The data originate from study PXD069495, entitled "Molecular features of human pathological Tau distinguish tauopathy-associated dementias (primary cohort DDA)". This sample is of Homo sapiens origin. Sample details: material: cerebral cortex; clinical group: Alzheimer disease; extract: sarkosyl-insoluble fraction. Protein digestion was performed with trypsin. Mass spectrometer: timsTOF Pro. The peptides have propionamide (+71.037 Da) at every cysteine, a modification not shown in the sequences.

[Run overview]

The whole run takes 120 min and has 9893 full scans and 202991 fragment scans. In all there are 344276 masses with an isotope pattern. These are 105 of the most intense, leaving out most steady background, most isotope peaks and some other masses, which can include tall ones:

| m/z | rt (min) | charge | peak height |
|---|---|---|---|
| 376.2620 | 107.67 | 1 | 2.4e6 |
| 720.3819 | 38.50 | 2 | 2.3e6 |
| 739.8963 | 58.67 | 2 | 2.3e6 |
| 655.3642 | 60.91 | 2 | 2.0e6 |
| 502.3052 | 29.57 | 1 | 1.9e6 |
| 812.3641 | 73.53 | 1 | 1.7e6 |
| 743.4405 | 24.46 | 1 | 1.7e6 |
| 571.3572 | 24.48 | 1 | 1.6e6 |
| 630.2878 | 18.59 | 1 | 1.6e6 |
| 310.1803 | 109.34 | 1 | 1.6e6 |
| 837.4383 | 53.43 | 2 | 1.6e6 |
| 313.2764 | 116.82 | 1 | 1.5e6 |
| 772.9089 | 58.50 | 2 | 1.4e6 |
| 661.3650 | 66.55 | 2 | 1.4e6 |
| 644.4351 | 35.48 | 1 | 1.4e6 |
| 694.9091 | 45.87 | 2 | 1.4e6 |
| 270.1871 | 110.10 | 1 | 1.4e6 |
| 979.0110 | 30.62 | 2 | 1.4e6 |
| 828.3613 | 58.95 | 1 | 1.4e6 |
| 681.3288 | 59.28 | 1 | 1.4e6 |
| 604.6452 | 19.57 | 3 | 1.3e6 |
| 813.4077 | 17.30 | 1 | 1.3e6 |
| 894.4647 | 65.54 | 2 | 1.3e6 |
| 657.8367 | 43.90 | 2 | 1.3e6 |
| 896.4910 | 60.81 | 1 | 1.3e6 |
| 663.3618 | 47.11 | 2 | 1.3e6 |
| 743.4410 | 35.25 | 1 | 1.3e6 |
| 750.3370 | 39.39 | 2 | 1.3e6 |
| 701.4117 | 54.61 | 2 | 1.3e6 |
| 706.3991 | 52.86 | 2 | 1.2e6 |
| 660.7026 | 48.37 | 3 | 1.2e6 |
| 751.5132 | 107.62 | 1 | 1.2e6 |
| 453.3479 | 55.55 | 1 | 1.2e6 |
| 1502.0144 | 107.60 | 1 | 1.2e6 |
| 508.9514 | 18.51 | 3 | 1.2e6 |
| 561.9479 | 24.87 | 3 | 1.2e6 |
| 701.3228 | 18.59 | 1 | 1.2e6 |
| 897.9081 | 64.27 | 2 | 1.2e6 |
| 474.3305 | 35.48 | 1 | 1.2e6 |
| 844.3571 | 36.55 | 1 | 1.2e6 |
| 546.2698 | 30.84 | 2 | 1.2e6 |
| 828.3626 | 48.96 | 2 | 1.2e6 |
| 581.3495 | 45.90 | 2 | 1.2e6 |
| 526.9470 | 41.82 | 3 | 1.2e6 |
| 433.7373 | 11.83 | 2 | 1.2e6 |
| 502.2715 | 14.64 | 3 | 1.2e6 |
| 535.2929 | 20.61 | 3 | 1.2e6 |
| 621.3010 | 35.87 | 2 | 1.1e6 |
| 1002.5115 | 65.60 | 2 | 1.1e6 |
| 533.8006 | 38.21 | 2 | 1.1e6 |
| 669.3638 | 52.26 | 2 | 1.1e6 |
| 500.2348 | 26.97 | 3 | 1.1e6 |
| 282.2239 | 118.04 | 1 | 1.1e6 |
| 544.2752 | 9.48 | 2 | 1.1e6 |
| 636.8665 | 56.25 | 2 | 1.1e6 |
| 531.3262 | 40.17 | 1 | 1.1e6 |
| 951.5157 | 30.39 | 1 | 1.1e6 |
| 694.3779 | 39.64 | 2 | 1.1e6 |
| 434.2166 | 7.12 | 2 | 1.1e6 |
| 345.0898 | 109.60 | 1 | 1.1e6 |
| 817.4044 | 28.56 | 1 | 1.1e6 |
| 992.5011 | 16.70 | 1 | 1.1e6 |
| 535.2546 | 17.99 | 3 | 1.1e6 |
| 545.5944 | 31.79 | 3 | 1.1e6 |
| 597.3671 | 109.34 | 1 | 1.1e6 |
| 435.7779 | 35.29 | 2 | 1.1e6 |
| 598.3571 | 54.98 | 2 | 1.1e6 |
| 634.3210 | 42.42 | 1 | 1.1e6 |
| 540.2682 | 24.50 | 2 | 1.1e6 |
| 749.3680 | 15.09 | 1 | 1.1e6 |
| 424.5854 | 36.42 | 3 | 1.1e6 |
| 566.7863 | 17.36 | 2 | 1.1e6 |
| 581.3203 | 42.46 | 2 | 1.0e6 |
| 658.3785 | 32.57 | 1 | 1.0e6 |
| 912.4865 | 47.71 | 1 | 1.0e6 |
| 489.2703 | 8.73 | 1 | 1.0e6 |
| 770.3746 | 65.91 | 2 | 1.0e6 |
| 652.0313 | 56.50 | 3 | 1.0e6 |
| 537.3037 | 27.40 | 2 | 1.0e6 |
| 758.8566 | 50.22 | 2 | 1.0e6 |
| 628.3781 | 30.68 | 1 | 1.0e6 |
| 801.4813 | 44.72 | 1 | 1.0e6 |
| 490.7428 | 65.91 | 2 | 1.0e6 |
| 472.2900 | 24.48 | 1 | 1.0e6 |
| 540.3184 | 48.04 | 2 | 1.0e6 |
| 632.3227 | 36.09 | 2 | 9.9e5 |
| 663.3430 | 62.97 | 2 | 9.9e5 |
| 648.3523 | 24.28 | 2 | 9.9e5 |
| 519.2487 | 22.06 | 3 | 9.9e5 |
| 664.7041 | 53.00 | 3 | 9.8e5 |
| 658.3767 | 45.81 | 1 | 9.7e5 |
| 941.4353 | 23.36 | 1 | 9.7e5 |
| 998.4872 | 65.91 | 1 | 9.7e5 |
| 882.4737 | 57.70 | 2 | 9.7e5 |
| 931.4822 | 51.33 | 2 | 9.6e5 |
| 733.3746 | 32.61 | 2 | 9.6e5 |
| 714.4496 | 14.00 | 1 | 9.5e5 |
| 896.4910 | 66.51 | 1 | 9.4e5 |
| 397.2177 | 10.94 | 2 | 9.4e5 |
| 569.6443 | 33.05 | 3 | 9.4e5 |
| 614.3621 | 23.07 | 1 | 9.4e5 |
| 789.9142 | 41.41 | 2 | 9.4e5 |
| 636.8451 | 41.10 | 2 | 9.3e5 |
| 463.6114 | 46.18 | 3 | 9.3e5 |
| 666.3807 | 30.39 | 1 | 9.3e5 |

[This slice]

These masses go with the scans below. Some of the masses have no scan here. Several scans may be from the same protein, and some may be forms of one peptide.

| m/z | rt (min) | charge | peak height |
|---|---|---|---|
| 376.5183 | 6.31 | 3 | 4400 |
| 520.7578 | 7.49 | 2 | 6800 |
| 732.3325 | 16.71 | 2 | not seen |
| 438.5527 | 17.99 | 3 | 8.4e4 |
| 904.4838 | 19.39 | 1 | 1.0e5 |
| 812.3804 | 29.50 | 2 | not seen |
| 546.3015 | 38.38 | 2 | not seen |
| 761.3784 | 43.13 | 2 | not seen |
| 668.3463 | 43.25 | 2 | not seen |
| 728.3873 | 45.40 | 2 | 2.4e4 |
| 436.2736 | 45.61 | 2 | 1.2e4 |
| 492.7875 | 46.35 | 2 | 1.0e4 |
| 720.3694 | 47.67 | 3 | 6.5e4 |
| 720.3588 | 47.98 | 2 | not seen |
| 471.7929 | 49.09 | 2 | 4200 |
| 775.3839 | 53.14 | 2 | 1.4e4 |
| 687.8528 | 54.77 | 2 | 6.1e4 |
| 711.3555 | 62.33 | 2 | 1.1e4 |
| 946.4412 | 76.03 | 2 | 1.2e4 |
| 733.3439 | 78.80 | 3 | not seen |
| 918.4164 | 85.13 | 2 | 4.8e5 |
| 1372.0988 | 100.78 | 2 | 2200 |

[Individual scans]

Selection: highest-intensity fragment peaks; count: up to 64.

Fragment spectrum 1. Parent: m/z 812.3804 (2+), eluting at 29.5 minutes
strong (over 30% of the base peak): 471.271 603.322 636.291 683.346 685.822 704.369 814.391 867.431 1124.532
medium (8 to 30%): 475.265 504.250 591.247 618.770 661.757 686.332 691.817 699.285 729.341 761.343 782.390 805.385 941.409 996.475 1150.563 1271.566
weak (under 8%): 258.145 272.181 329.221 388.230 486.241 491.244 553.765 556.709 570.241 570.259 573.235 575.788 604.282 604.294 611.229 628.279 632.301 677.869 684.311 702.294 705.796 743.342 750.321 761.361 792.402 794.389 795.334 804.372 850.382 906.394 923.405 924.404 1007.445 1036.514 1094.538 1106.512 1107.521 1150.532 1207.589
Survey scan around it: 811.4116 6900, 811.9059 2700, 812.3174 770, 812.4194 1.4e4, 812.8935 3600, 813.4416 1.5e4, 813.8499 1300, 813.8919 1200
Best match: ELGCGGPQQPDPAAGR
Confidence: leaning
Other possibilities: none close
Interpreted peaks: 683.346 [y7+], 471.271 [y5+], 941.409 [b9+], 1150.563 [y12+], 795.334 [b8-H2O+], 570.241 [b6-H2O+], 924.404 [b9-NH3+], 1036.514 [y10+], 923.405 [b9-H2O+], 575.788 [y12++], 794.389 [y8-NH3+]

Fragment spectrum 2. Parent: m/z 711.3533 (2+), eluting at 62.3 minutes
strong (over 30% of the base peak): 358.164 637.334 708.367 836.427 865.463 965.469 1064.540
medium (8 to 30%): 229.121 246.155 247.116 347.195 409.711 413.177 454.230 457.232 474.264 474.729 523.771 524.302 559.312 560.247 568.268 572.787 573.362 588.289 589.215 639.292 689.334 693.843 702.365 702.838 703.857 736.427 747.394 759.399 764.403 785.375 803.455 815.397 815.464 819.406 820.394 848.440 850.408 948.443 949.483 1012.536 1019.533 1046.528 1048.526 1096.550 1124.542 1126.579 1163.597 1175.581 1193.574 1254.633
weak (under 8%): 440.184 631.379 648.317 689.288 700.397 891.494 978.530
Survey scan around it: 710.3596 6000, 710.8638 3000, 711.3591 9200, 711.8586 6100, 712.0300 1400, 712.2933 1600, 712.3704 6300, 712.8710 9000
Best match: DLEVEQAYDLAR
Confidence: confident
Other possibilities: none close
Interpreted peaks: 965.469 [y8+], 836.427 [y7+], 637.334 [y5+], 708.367 [y6+], 358.164 [b3+], 1064.540 [y9+], 1193.574 [y10+], 474.264 [y4+], 229.121 [b2+], 474.729 [y8-NH3++], 523.771 [y9-H2O++], 819.406 [y7-NH3+], 588.289 [y10-H2O++], 457.232 [b4+], 785.375 [b7+], 1175.581 [y10-H2O+], 1046.528 [y9-H2O+], 702.838 [parent-NH3++], 409.711 [y7-H2O++], 948.443 [b8+], 568.268 [b5-H2O+], 246.155 [y2+]

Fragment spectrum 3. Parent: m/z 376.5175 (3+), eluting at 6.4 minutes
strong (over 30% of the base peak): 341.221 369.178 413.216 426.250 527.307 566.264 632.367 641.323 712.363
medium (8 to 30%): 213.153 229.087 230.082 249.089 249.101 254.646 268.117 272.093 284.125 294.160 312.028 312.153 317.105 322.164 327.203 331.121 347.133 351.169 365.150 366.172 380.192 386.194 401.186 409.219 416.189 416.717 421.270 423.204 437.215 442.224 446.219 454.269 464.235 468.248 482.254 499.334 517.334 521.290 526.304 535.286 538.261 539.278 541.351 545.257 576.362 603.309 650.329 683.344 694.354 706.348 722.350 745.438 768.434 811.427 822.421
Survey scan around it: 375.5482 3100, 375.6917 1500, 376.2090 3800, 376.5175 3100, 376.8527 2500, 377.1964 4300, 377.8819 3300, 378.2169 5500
Best match: SDNVADLHEK
Confidence: confident
Other possibilities: none close
Interpreted peaks: 712.363 [y6+], 413.216 [y3+], 641.323 [y5+], 437.215 [int ADLH], 380.192 [int LHE], 526.304 [y4+], 254.646 [y4-H2O++], 317.105 [b3+], 694.354 [y6-H2O+], 811.427 [y7+]

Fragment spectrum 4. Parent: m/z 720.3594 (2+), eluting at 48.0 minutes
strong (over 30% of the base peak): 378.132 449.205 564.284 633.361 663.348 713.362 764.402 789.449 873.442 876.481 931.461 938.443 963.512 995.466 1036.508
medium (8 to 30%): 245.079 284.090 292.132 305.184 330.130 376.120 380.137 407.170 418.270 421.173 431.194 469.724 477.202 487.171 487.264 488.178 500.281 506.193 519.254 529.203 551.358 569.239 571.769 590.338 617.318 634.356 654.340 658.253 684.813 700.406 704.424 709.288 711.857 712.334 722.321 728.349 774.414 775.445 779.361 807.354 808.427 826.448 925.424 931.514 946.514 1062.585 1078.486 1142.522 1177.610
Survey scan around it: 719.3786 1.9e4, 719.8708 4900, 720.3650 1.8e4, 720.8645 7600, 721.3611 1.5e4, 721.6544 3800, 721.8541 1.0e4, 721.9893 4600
Best match: FDDVSSGVSQLASK
Confidence: confident
Other possibilities: none close
Interpreted peaks: 378.132 [b3+], 963.512 [y10+], 789.449 [y8+], 876.481 [y9+], 449.205 [a4+], 633.361 [y6+], 418.270 [y4+], 807.354 [b8+], 1177.610 [y12+], 477.202 [b4+], 305.184 [y3+], 1062.585 [y11+], 779.361 [a8+], 330.130 [int DDV]

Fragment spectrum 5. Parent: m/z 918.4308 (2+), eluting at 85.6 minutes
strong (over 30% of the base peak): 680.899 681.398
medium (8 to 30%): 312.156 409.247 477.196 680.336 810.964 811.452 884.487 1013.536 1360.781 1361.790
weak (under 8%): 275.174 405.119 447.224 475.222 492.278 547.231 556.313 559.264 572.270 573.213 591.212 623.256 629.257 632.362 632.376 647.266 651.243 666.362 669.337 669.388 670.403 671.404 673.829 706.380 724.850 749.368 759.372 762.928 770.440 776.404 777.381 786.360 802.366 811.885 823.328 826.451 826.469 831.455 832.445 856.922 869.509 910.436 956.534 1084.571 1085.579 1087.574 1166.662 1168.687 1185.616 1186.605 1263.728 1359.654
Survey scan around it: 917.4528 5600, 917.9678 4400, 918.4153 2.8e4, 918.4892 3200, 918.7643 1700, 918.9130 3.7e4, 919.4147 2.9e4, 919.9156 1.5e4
Best match: DVFDCTAENTLFYVK
Confidence: confident
Other possibilities: none close
Interpreted peaks: 409.247 [y3+], 1013.536 [y8+], 477.196 [b4+], 884.487 [y7+], 680.336 [y11++], 1185.616 [y10+], 556.313 [y4+], 770.440 [y6+], 1359.654 [y11+], 1085.579 [y9+ 13C], 1084.571 [y9+], 823.328 [b7+], 802.366 [y13-H2O++], 651.243 [b5+], 669.388 [y5+]
Probably mixed in: DVPYPPPLSPAIEAIQK [z=2] - 275.174 [y2+], 312.156 [b3+], 475.222 [b4+], 572.270 [b5+], 869.509 [y8+], 956.534 [y9+], 1263.728 [y12+], 1360.781 [y13+]

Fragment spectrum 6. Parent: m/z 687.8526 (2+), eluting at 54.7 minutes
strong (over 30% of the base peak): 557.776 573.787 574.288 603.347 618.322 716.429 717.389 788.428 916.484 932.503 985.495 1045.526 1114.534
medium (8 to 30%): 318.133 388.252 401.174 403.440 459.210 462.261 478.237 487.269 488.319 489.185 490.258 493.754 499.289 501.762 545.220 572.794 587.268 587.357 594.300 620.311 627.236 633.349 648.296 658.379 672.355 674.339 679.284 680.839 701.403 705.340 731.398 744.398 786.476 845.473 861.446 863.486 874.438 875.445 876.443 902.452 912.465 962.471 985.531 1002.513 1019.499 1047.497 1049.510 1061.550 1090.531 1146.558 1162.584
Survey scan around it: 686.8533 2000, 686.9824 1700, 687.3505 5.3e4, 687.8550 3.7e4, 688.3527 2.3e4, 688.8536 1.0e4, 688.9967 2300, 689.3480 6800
Best match: SEIEQAVQSLDR
Confidence: confident
Other possibilities: none close
Interpreted peaks: 788.428 [y7+], 618.322 [y5+], 717.389 [y6+], 1045.526 [y9+], 916.484 [y8+], 490.258 [y4+], 587.268 [b5+], 459.210 [b4+]

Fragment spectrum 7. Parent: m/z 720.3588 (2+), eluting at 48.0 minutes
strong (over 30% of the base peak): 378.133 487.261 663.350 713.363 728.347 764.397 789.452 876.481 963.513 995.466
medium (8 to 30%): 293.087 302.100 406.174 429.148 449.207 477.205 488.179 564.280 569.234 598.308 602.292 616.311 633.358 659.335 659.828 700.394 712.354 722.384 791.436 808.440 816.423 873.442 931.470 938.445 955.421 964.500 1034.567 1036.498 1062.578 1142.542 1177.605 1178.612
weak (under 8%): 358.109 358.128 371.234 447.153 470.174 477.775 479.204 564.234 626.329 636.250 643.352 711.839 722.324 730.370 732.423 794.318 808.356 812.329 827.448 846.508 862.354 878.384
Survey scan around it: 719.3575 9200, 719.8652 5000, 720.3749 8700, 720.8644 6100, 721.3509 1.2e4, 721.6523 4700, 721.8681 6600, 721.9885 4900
Same precursor as scan 4 and at about the same time. Shared peaks include that scan's b3+, b4+, y6+, y8+, y9+, y10+, y11+ and y12+.
Best match: FDDVSSGVSQLASK
Confidence: confident
Other possibilities: none close
Interpreted peaks: 963.513 [y10+], 378.133 [b3+], 876.481 [y9+], 789.452 [y8+], 449.207 [a4+], 633.358 [y6+], 1178.612 [y12+ 13C], 1062.578 [y11+], 1177.605 [y12+], 477.205 [b4+], 564.234 [b5+], 711.839 [parent-NH3++], 732.423 [y7+]

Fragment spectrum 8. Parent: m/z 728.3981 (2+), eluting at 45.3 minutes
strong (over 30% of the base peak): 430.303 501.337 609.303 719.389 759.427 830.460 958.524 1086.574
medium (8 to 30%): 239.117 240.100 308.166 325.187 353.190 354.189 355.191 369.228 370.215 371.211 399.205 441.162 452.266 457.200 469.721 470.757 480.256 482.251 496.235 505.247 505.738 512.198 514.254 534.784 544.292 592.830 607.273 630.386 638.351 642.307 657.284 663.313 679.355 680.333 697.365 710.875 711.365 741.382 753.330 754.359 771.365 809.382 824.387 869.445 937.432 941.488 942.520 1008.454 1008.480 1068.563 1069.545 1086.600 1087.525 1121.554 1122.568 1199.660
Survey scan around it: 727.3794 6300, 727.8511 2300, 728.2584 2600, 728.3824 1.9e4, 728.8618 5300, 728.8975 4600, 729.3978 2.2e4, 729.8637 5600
Best match: QQLQQAEEALVAK
Confidence: confident
Other possibilities: none close
Interpreted peaks: 830.460 [y8+], 958.524 [y9+], 719.389 [parent-H2O++], 609.303 [b5-NH3+], 1086.574 [y10+], 759.427 [y7+], 430.303 [y4+], 501.337 [y5+], 679.355 [b6-H2O+], 371.211 [y7-H2O++], 1069.545 [y10-NH3+], 370.215 [b3+], 630.386 [y6+], 1008.480 [b9-H2O+], 240.100 [b2-NH3+], 680.333 [b6-NH3+], 937.432 [b8-H2O+], 480.256 [b4-H2O+], 1199.660 [y11+], 534.784 [y10-H2O++], 239.117 [b2-H2O+], 470.757 [y9-H2O++], 697.365 [b6+], 809.382 [b7-NH3+], 941.488 [y9-NH3+], 1121.554 [b10-H2O+], 1068.563 [y10-H2O+]

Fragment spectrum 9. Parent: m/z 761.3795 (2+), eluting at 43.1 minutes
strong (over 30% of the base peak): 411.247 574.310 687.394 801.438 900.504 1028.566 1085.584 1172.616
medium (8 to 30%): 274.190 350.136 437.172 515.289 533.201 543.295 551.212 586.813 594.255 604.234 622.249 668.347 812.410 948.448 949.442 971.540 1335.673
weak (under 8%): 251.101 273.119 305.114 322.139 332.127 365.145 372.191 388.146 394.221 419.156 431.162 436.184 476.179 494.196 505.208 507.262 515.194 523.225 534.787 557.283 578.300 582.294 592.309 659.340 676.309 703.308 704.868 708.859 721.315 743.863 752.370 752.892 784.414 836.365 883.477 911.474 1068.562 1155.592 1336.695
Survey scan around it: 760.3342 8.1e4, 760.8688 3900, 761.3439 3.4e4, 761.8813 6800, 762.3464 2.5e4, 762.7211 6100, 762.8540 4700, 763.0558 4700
Best match: DAYSGGAVNLYHVR
Confidence: confident
Other possibilities: none close
Interpreted peaks: 801.438 [y6+], 1172.616 [y11+], 1085.584 [y10+], 574.310 [y4+], 900.504 [y7+], 411.247 [y3+], 1028.566 [y9+], 687.394 [y5+], 586.813 [y11++], 622.249 [b7+], 668.347 [y12++], 971.540 [y8+], 350.136 [b3+], 543.295 [y10++], 437.172 [b4+], 551.212 [b6+], 1335.673 [y12+], 274.190 [y2+], 533.201 [b6-H2O+], 604.234 [b7-H2O+], 594.255 [a7+], 948.448 [b10+], 752.370 [parent-H2O++], 703.308 [b8-H2O+], 1155.592 [y11-NH3+], 659.340 [y12-H2O++], 721.315 [b8+], 883.477 [y7-NH3+], 578.300 [y11-NH3++], 784.414 [y6-NH3+], 476.179 [b5-H2O+], 1068.562 [y10-NH3+], 322.139 [a3+], 251.101 [int YS], 332.127 [b3-H2O+], 494.196 [b5+], 394.221 [y3-NH3+], 419.156 [b4-H2O+], 273.119 [int SGGA], 534.787 [y10-NH3++], 365.145 [int YSGG], 557.283 [y4-NH3+]

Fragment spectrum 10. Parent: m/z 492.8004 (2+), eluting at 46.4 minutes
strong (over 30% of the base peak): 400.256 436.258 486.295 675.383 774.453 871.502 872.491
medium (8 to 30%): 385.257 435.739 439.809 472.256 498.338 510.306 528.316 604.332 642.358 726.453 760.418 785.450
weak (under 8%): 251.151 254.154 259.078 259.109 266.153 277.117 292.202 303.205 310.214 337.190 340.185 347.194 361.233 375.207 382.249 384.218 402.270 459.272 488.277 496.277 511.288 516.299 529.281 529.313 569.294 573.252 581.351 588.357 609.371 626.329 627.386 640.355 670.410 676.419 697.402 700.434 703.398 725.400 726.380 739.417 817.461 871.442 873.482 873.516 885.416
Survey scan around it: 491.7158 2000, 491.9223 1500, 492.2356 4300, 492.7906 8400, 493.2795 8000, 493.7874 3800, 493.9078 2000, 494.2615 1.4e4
Best match: LPVFQPGVK
Confidence: confident
Other possibilities: none close
Interpreted peaks: 675.383 [y6+], 400.256 [y4+], 774.453 [y7+], 436.258 [y8++], 871.502 [y8+], 528.316 [y5+], 472.256 [int PVFQ], 511.288 [y5-NH3+], 626.329 [int PVFQPG], 382.249 [y4-H2O+], 303.205 [y3+], 739.417 [b7+], 375.207 [int VFQ], 310.214 [b3+], 292.202 [b3-H2O+]

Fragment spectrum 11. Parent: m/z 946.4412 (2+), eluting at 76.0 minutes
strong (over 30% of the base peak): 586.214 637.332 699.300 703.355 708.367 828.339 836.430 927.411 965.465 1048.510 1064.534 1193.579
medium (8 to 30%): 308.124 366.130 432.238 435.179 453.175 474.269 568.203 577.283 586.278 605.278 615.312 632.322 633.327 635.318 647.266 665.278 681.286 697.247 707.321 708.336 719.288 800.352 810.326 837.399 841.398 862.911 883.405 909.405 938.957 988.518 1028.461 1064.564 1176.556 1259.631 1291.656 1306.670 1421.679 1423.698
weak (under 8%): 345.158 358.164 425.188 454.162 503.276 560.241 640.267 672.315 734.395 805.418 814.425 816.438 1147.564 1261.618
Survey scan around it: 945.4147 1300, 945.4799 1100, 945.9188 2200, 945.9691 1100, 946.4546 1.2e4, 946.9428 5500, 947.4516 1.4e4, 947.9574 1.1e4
Against scan 2, the neutral mass is about 470.18 Da heavier. The peaks in common include scan 2's y4+, y5+, y6+, y7+, y8+, y9+ and y10+. Moved by the same mass: that scan's b2+ to 699.300 (b6+ here), b3+ to 828.339 (b7+ here), b4+ to 927.411 (b8+ here).
Best match: GYSYDLEVEQAYDLAR
Confidence: confident
Other possibilities: none close
Interpreted peaks: 965.465 [y8+], 1193.579 [y10+], 836.430 [y7+], 1064.534 [y9+], 708.367 [y6+], 637.332 [y5+], 586.214 [b5+], 828.339 [b7+], 699.300 [b6+], 927.411 [b8+], 474.269 [y4+], 1421.679 [y12+], 1306.670 [y11+], 909.405 [b8-H2O+], 453.175 [b4-H2O+], 681.286 [b6-H2O+], 1176.556 [y10-NH3+], 800.352 [a7+], 366.130 [int SYD], 568.203 [b5-H2O+], 308.124 [b3+], 810.326 [b7-H2O+], 358.164 [int DLE]

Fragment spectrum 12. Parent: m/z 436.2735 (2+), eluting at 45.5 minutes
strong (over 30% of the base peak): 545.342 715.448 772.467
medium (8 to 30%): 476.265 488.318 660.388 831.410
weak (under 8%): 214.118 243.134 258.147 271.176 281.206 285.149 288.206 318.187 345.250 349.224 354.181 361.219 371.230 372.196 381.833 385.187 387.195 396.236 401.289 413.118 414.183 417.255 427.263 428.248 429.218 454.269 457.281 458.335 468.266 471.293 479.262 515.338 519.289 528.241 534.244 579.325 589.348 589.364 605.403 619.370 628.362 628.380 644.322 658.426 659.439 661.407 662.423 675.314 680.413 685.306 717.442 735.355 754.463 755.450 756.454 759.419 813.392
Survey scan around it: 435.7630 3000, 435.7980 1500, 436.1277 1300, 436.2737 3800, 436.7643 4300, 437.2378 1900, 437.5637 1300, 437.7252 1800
Best match: VGGLGSIIR
Confidence: confident
Other possibilities: none close
Interpreted peaks: 772.467 [y8+], 545.342 [y5+], 715.448 [y7+], 488.318 [y4+], 658.426 [y6+], 401.289 [y3+], 427.263 [parent-H2O++], 371.230 [int LGSI], 471.293 [y4-NH3+], 349.224 [y7-H2O++], 271.176 [y2-NH3+], 288.206 [y2+], 754.463 [y8-H2O+], 214.118 [b3+], 258.147 [int LGS], 755.450 [y8-NH3+]

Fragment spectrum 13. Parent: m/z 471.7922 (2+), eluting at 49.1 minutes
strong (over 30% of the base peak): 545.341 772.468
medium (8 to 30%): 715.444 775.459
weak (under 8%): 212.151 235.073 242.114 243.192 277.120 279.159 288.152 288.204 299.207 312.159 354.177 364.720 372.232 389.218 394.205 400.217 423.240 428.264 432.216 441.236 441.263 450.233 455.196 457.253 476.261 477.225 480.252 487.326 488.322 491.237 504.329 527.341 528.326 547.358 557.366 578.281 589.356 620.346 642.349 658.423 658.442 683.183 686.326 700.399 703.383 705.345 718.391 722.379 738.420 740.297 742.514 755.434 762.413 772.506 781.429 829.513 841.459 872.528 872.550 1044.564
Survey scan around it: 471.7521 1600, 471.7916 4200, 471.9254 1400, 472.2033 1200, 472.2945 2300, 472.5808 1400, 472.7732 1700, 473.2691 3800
Compared with scan 12, this peptide measures about 71.04 Da heavier. The peaks in common include scan 12's y2+, y4+, y5+, y6+, y7+ and y8+.
Best match: AVGGLGSIIR
Confidence: confident
Other possibilities: none close
Interpreted peaks: 772.468 [y8+], 545.341 [y5+], 715.444 [y7+], 488.322 [y4+], 658.423 [y6+], 755.434 [y8-NH3+], 288.204 [y2+]

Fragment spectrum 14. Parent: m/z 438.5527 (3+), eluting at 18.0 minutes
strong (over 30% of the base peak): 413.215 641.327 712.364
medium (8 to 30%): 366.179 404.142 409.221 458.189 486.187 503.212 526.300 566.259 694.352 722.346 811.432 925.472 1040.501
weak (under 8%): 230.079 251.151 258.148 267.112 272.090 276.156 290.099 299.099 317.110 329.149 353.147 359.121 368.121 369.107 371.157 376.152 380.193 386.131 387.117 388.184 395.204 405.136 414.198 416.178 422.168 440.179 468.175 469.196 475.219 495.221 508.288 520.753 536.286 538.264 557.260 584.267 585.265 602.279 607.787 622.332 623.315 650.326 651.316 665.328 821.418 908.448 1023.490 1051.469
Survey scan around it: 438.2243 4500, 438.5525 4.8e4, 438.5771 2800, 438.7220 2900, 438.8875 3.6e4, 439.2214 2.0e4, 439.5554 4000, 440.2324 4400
Compared with scan 3, this peptide measures about 186.11 Da heavier. The peaks in common include that scan's y3+, y4+, y5+, y6+ and y7+. Shifted by that mass: that scan's b3+ to 503.212 (b5+ here).
Best match: VSSDNVADLHEK
Confidence: confident
Other possibilities: none close
Interpreted peaks: 712.364 [y6+], 641.327 [y5+], 413.215 [y3+], 526.300 [y4+], 811.432 [y7+], 503.212 [b5+], 404.142 [int SSDN], 1040.501 [y9+], 925.472 [y8+], 366.179 [int DLH], 694.352 [y6-H2O+], 486.187 [b5-NH3+], 317.110 [int SDN], 495.221 [int DLHE], 475.219 [a5+], 623.315 [y5-H2O+], 371.157 [b4-H2O+], 416.178 [int SDNV], 272.090 [int SSD-H2O], 508.288 [y4-H2O+], 380.193 [int LHE], 908.448 [y8-NH3+], 607.787 [y11++], 276.156 [y2+], 230.079 [int DN], 290.099 [int SSD], 258.148 [y2-H2O+], 584.267 [b11++], 267.112 [int HE], 251.151 [int LH], 520.753 [y9++], 602.279 [b6+], 329.149 [int DNV], 299.099 [int SDN-H2O], 395.204 [y3-H2O+]

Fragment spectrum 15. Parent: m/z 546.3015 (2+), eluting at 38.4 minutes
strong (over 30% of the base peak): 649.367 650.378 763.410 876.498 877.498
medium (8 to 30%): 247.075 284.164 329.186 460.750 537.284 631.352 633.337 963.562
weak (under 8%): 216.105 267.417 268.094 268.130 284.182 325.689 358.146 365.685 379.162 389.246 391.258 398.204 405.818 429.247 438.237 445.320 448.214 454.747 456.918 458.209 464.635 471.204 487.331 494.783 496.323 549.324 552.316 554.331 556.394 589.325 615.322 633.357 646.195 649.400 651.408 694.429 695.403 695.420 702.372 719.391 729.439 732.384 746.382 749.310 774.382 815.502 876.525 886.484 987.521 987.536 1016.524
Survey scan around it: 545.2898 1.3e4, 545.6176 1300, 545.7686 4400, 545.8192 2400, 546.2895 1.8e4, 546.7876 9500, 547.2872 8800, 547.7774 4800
Best match: SQLNPYTLR
Confidence: confident
Other possibilities: none close
Interpreted peaks: 649.367 [y5+], 763.410 [y6+], 877.498 [y7+ 13C], 876.498 [y7+], 329.186 [b3+], 631.352 [y5-H2O+], 537.284 [parent-H2O++], 552.316 [y4+], 746.382 [y6-NH3+], 389.246 [y3+], 987.521 [y8-NH3+]

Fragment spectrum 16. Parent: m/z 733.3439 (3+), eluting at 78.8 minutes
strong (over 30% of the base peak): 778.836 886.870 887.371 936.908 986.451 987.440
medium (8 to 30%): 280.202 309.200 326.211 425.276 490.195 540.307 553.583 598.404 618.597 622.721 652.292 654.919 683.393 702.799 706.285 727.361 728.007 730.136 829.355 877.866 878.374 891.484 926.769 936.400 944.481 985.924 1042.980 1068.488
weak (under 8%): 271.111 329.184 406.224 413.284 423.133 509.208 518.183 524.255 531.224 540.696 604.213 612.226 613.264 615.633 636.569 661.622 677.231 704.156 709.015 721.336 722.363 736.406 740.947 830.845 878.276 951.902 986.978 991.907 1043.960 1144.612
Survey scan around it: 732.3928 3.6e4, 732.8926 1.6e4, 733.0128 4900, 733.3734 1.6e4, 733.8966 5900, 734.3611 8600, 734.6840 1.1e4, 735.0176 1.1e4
Best match: VLEPTSTHESEHQSGAWCK at M+1
Confidence: doubtful
Other possibilities: none close
Interpreted peaks: 987.440 [y8+], 540.307 [b5+], 829.355 [y14++]

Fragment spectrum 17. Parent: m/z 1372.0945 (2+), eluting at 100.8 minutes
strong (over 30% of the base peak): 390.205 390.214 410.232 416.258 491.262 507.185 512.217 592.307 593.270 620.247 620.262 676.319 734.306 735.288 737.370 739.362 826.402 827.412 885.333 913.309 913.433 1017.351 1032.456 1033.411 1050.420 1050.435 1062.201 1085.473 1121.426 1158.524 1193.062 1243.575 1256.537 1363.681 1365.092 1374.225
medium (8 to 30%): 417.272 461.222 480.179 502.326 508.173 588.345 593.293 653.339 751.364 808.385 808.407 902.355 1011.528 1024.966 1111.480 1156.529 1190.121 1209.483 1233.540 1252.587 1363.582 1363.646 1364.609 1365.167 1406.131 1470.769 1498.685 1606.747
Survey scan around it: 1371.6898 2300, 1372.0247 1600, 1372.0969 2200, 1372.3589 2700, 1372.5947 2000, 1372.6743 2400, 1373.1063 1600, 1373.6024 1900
Best match: EDDFLNNAMSSLYSGWSSFTTGASR
Confidence: confident
Other possibilities: none close
Interpreted peaks: 913.433 [y9+], 739.362 [y7+], 592.307 [y6+], 1243.575 [y12+], 620.262 [b5+], 1033.411 [b9-NH3+], 734.306 [b6+], 491.262 [y5+], 390.205 [y4+], 1050.420 [b9+], 826.402 [y8+], 1363.582 [parent-NH3++], 1606.747 [y15+], 902.355 [b8-NH3+], 1156.529 [y11+], 808.385 [y8-H2O+], 751.364 [y14-H2O++]

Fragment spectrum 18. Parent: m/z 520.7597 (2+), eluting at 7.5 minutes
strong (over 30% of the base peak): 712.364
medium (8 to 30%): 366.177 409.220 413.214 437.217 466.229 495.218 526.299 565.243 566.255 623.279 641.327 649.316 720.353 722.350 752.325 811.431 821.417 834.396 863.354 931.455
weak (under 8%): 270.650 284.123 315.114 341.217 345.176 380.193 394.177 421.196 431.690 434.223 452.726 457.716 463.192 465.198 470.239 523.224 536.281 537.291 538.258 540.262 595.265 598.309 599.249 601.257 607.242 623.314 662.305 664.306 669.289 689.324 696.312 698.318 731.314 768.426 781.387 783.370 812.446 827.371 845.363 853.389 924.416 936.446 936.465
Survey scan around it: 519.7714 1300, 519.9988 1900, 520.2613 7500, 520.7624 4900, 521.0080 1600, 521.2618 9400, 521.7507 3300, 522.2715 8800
Relative to scan 3, this peptide measures about 87.03 Da lighter. The peaks in common include that scan's y3+, y4+, y5+, y6+ and y7+.
Best match: DNVADLHEK
Confidence: confident
Other possibilities: none close
Interpreted peaks: 712.364 [y6+], 413.214 [y3+], 641.327 [y5+], 811.431 [y7+], 526.299 [y4+], 437.217 [int ADLH], 495.218 [int DLHE], 366.177 [int DLH], 380.193 [int LHE], 623.314 [y5-H2O+]

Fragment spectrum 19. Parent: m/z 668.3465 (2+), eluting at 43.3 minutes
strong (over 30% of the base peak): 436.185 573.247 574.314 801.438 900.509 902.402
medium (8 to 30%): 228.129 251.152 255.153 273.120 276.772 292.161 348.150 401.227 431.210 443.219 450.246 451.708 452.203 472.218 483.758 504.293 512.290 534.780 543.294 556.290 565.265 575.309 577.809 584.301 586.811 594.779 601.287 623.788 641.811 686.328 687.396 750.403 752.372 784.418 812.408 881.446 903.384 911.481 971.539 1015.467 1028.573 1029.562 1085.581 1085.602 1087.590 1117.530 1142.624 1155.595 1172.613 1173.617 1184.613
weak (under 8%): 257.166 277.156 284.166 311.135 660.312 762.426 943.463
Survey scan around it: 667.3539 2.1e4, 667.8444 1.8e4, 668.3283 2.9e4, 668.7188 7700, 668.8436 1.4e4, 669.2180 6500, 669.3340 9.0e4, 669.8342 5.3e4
Against scan 9, the neutral mass is about 186.07 Da lighter. The peaks in common include that scan's y6+, y7+, y8+, y9+, y10+, y10++, y11+ and y11++. Shifted by that mass: that scan's b7+ to 436.185 (b5+ here).
Best match: YSGGAVNLYHVR
Confidence: confident
Other possibilities: none close
Interpreted peaks: 801.438 [y6+], 574.314 [y4+], 900.509 [y7+], 436.185 [b5+], 1085.581 [y10+], 687.396 [y5+], 971.539 [y8+], 586.811 [y11++], 543.294 [y10++], 1172.613 [y11+], 273.120 [int SGGA], 401.227 [y6++], 1155.595 [y11-NH3+], 1028.573 [y9+], 577.809 [y11-H2O++], 534.780 [y10-NH3++], 784.418 [y6-NH3+], 257.166 [y2-NH3+], 277.156 [int LY]

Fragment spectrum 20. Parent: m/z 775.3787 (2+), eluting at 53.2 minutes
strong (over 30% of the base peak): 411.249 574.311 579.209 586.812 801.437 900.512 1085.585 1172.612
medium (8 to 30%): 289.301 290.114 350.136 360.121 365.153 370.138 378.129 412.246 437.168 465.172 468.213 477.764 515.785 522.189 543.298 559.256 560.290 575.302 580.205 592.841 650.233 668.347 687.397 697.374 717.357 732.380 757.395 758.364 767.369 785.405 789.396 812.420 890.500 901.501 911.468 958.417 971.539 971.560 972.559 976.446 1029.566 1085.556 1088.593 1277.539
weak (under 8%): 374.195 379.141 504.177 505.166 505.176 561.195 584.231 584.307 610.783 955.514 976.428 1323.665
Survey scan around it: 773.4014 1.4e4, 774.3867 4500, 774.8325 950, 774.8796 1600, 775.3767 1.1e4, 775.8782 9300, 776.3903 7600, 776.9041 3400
Against scan 9, the neutral mass is about 28.00 Da heavier. The peaks in common include scan 9's y6+, y7+, y8+, y10+, y10++, y11+, y11++ and y12++. Shifted by that mass: scan 9's b3+ to 378.129, b5+ to 522.189, b6+ to 579.209, b7+ to 650.233, b10+ to 976.428.
Best match: [+27.9949]-DAYSGGAVNLYHVR
Confidence: fairly confident
Other possibilities: none close
Interpreted peaks: 579.209 [b6+], 801.437 [y6+], 1172.612 [y11+], 411.249 [y3+], 900.512 [y7+], 1085.585 [y10+], 574.311 [y4+], 586.812 [y11++], 378.129 [b3+], 350.136 [a3+], 650.233 [b7+], 543.298 [y10++], 971.539 [y8+], 522.189 [b5+], 687.397 [y5+], 477.764 [y8-NH3++], 360.121 [b3-H2O+], 668.347 [y12++], 958.417 [b10-H2O+], 504.177 [b5-H2O+], 976.428 [b10+], 561.195 [b6-H2O+]

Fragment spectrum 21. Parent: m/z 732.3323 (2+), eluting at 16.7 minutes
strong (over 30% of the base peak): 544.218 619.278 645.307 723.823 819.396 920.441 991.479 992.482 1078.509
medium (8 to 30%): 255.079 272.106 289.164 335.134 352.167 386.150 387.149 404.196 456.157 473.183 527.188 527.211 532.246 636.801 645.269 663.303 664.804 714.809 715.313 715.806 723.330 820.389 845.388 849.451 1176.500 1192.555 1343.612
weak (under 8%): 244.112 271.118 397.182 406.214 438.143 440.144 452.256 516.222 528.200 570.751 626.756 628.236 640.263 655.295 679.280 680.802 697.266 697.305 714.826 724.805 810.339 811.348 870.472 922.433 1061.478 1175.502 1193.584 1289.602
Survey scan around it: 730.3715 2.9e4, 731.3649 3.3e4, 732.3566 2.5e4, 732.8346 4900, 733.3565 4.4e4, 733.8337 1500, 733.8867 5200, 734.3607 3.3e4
Best match: CPNSATSLSQDNR
Confidence: confident
Other possibilities: none close
Interpreted peaks: 819.396 [y7+], 920.441 [y8+], 645.307 [y12++], 1078.509 [y10+], 619.278 [y5+], 992.482 [y9+ 13C], 991.479 [y9+], 723.823 [parent-NH3++], 544.218 [b5+], 1192.555 [y11+], 473.183 [b4+], 532.246 [y4+], 723.330 [parent-H2O++], 386.150 [b3+], 645.269 [b6+], 272.106 [b2+], 845.388 [b8+], 289.164 [y2+], 456.157 [b4-NH3+], 636.801 [y12-NH3++], 527.188 [b5-NH3+], 1289.602 [y12+], 516.222 [a5+], 244.112 [a2+], 628.236 [b6-NH3+], 1175.502 [b11+], 1061.478 [y10-NH3+]

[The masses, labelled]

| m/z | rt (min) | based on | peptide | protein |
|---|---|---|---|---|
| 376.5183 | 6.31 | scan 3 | SDNVADLHEK | PSMB5 |
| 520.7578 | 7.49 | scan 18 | DNVADLHEK | PSMB5 |
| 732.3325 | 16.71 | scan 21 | CPNSATSLSQDNR | P2RY12 |
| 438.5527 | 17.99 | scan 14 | VSSDNVADLHEK | PSMB5 |
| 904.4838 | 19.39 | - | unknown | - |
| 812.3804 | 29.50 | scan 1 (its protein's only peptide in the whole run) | ELGCGGPQQPDPAAGR (uncertain) | SSC5D, if the peptide is right (rests on one peptide) |
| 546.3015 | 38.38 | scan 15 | SQLNPYTLR | ADGRL1 (or a close relative) |
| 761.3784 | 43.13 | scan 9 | DAYSGGAVNLYHVR | PSMB5 |
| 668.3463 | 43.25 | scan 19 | YSGGAVNLYHVR | PSMB5 |
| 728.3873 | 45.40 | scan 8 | QQLQQAEEALVAK | IKBKG |
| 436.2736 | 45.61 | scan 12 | VGGLGSIIR | ARPC5L |
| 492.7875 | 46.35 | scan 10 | LPVFQPGVK | EXOC7 |
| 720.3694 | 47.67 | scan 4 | FDDVSSGVSQLASK | ARFGAP1 |
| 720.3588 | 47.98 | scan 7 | FDDVSSGVSQLASK | ARFGAP1 |
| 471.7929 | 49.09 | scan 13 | AVGGLGSIIR | ARPC5L |
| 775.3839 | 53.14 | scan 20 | [+27.9949]-DAYSGGAVNLYHVR | PSMB5 |
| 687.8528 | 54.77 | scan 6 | SEIEQAVQSLDR | ARPC5L |
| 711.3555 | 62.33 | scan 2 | DLEVEQAYDLAR | PSMB5 |
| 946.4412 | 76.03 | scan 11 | GYSYDLEVEQAYDLAR | PSMB5 |
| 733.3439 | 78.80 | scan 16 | VLEPTSTHESEHQSGAWCK at M+1 (only a guess) | ADGRL1, if the peptide is right |
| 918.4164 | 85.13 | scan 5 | DVFDCTAENTLFYVK | P2RY12 |
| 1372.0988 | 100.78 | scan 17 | EDDFLNNAMSSLYSGWSSFTTGASR | ARFGAP1 |

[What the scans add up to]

- Scans 2, 3, 9, 11, 14, 18, 19 and 20: 7 peptides of Proteasome subunit beta type-5 (PSMB5, P28074). These scans cover residues 201-216, 226-239 and 246-257 of its 263 residues.
- Scans 4, 7 and 17: 2 peptides of ADP-ribosylation factor GTPase-activating protein 1 (ARFGAP1, Q8N6T3). These scans cover residues 196-220 and 265-278 of its 406 residues.
- Scans 5 and 21: 2 peptides of P2Y purinoceptor 12 (P2RY12, Q9H244). These scans cover residues 266-280 and 315-327 of its 342 residues.
- Scans 6, 12 and 13: 3 peptides of Actin-related protein 2/3 complex subunit 5-like protein (ARPC5L, Q9BPX5). These scans cover residues 91-102 and 136-145 of its 153 residues.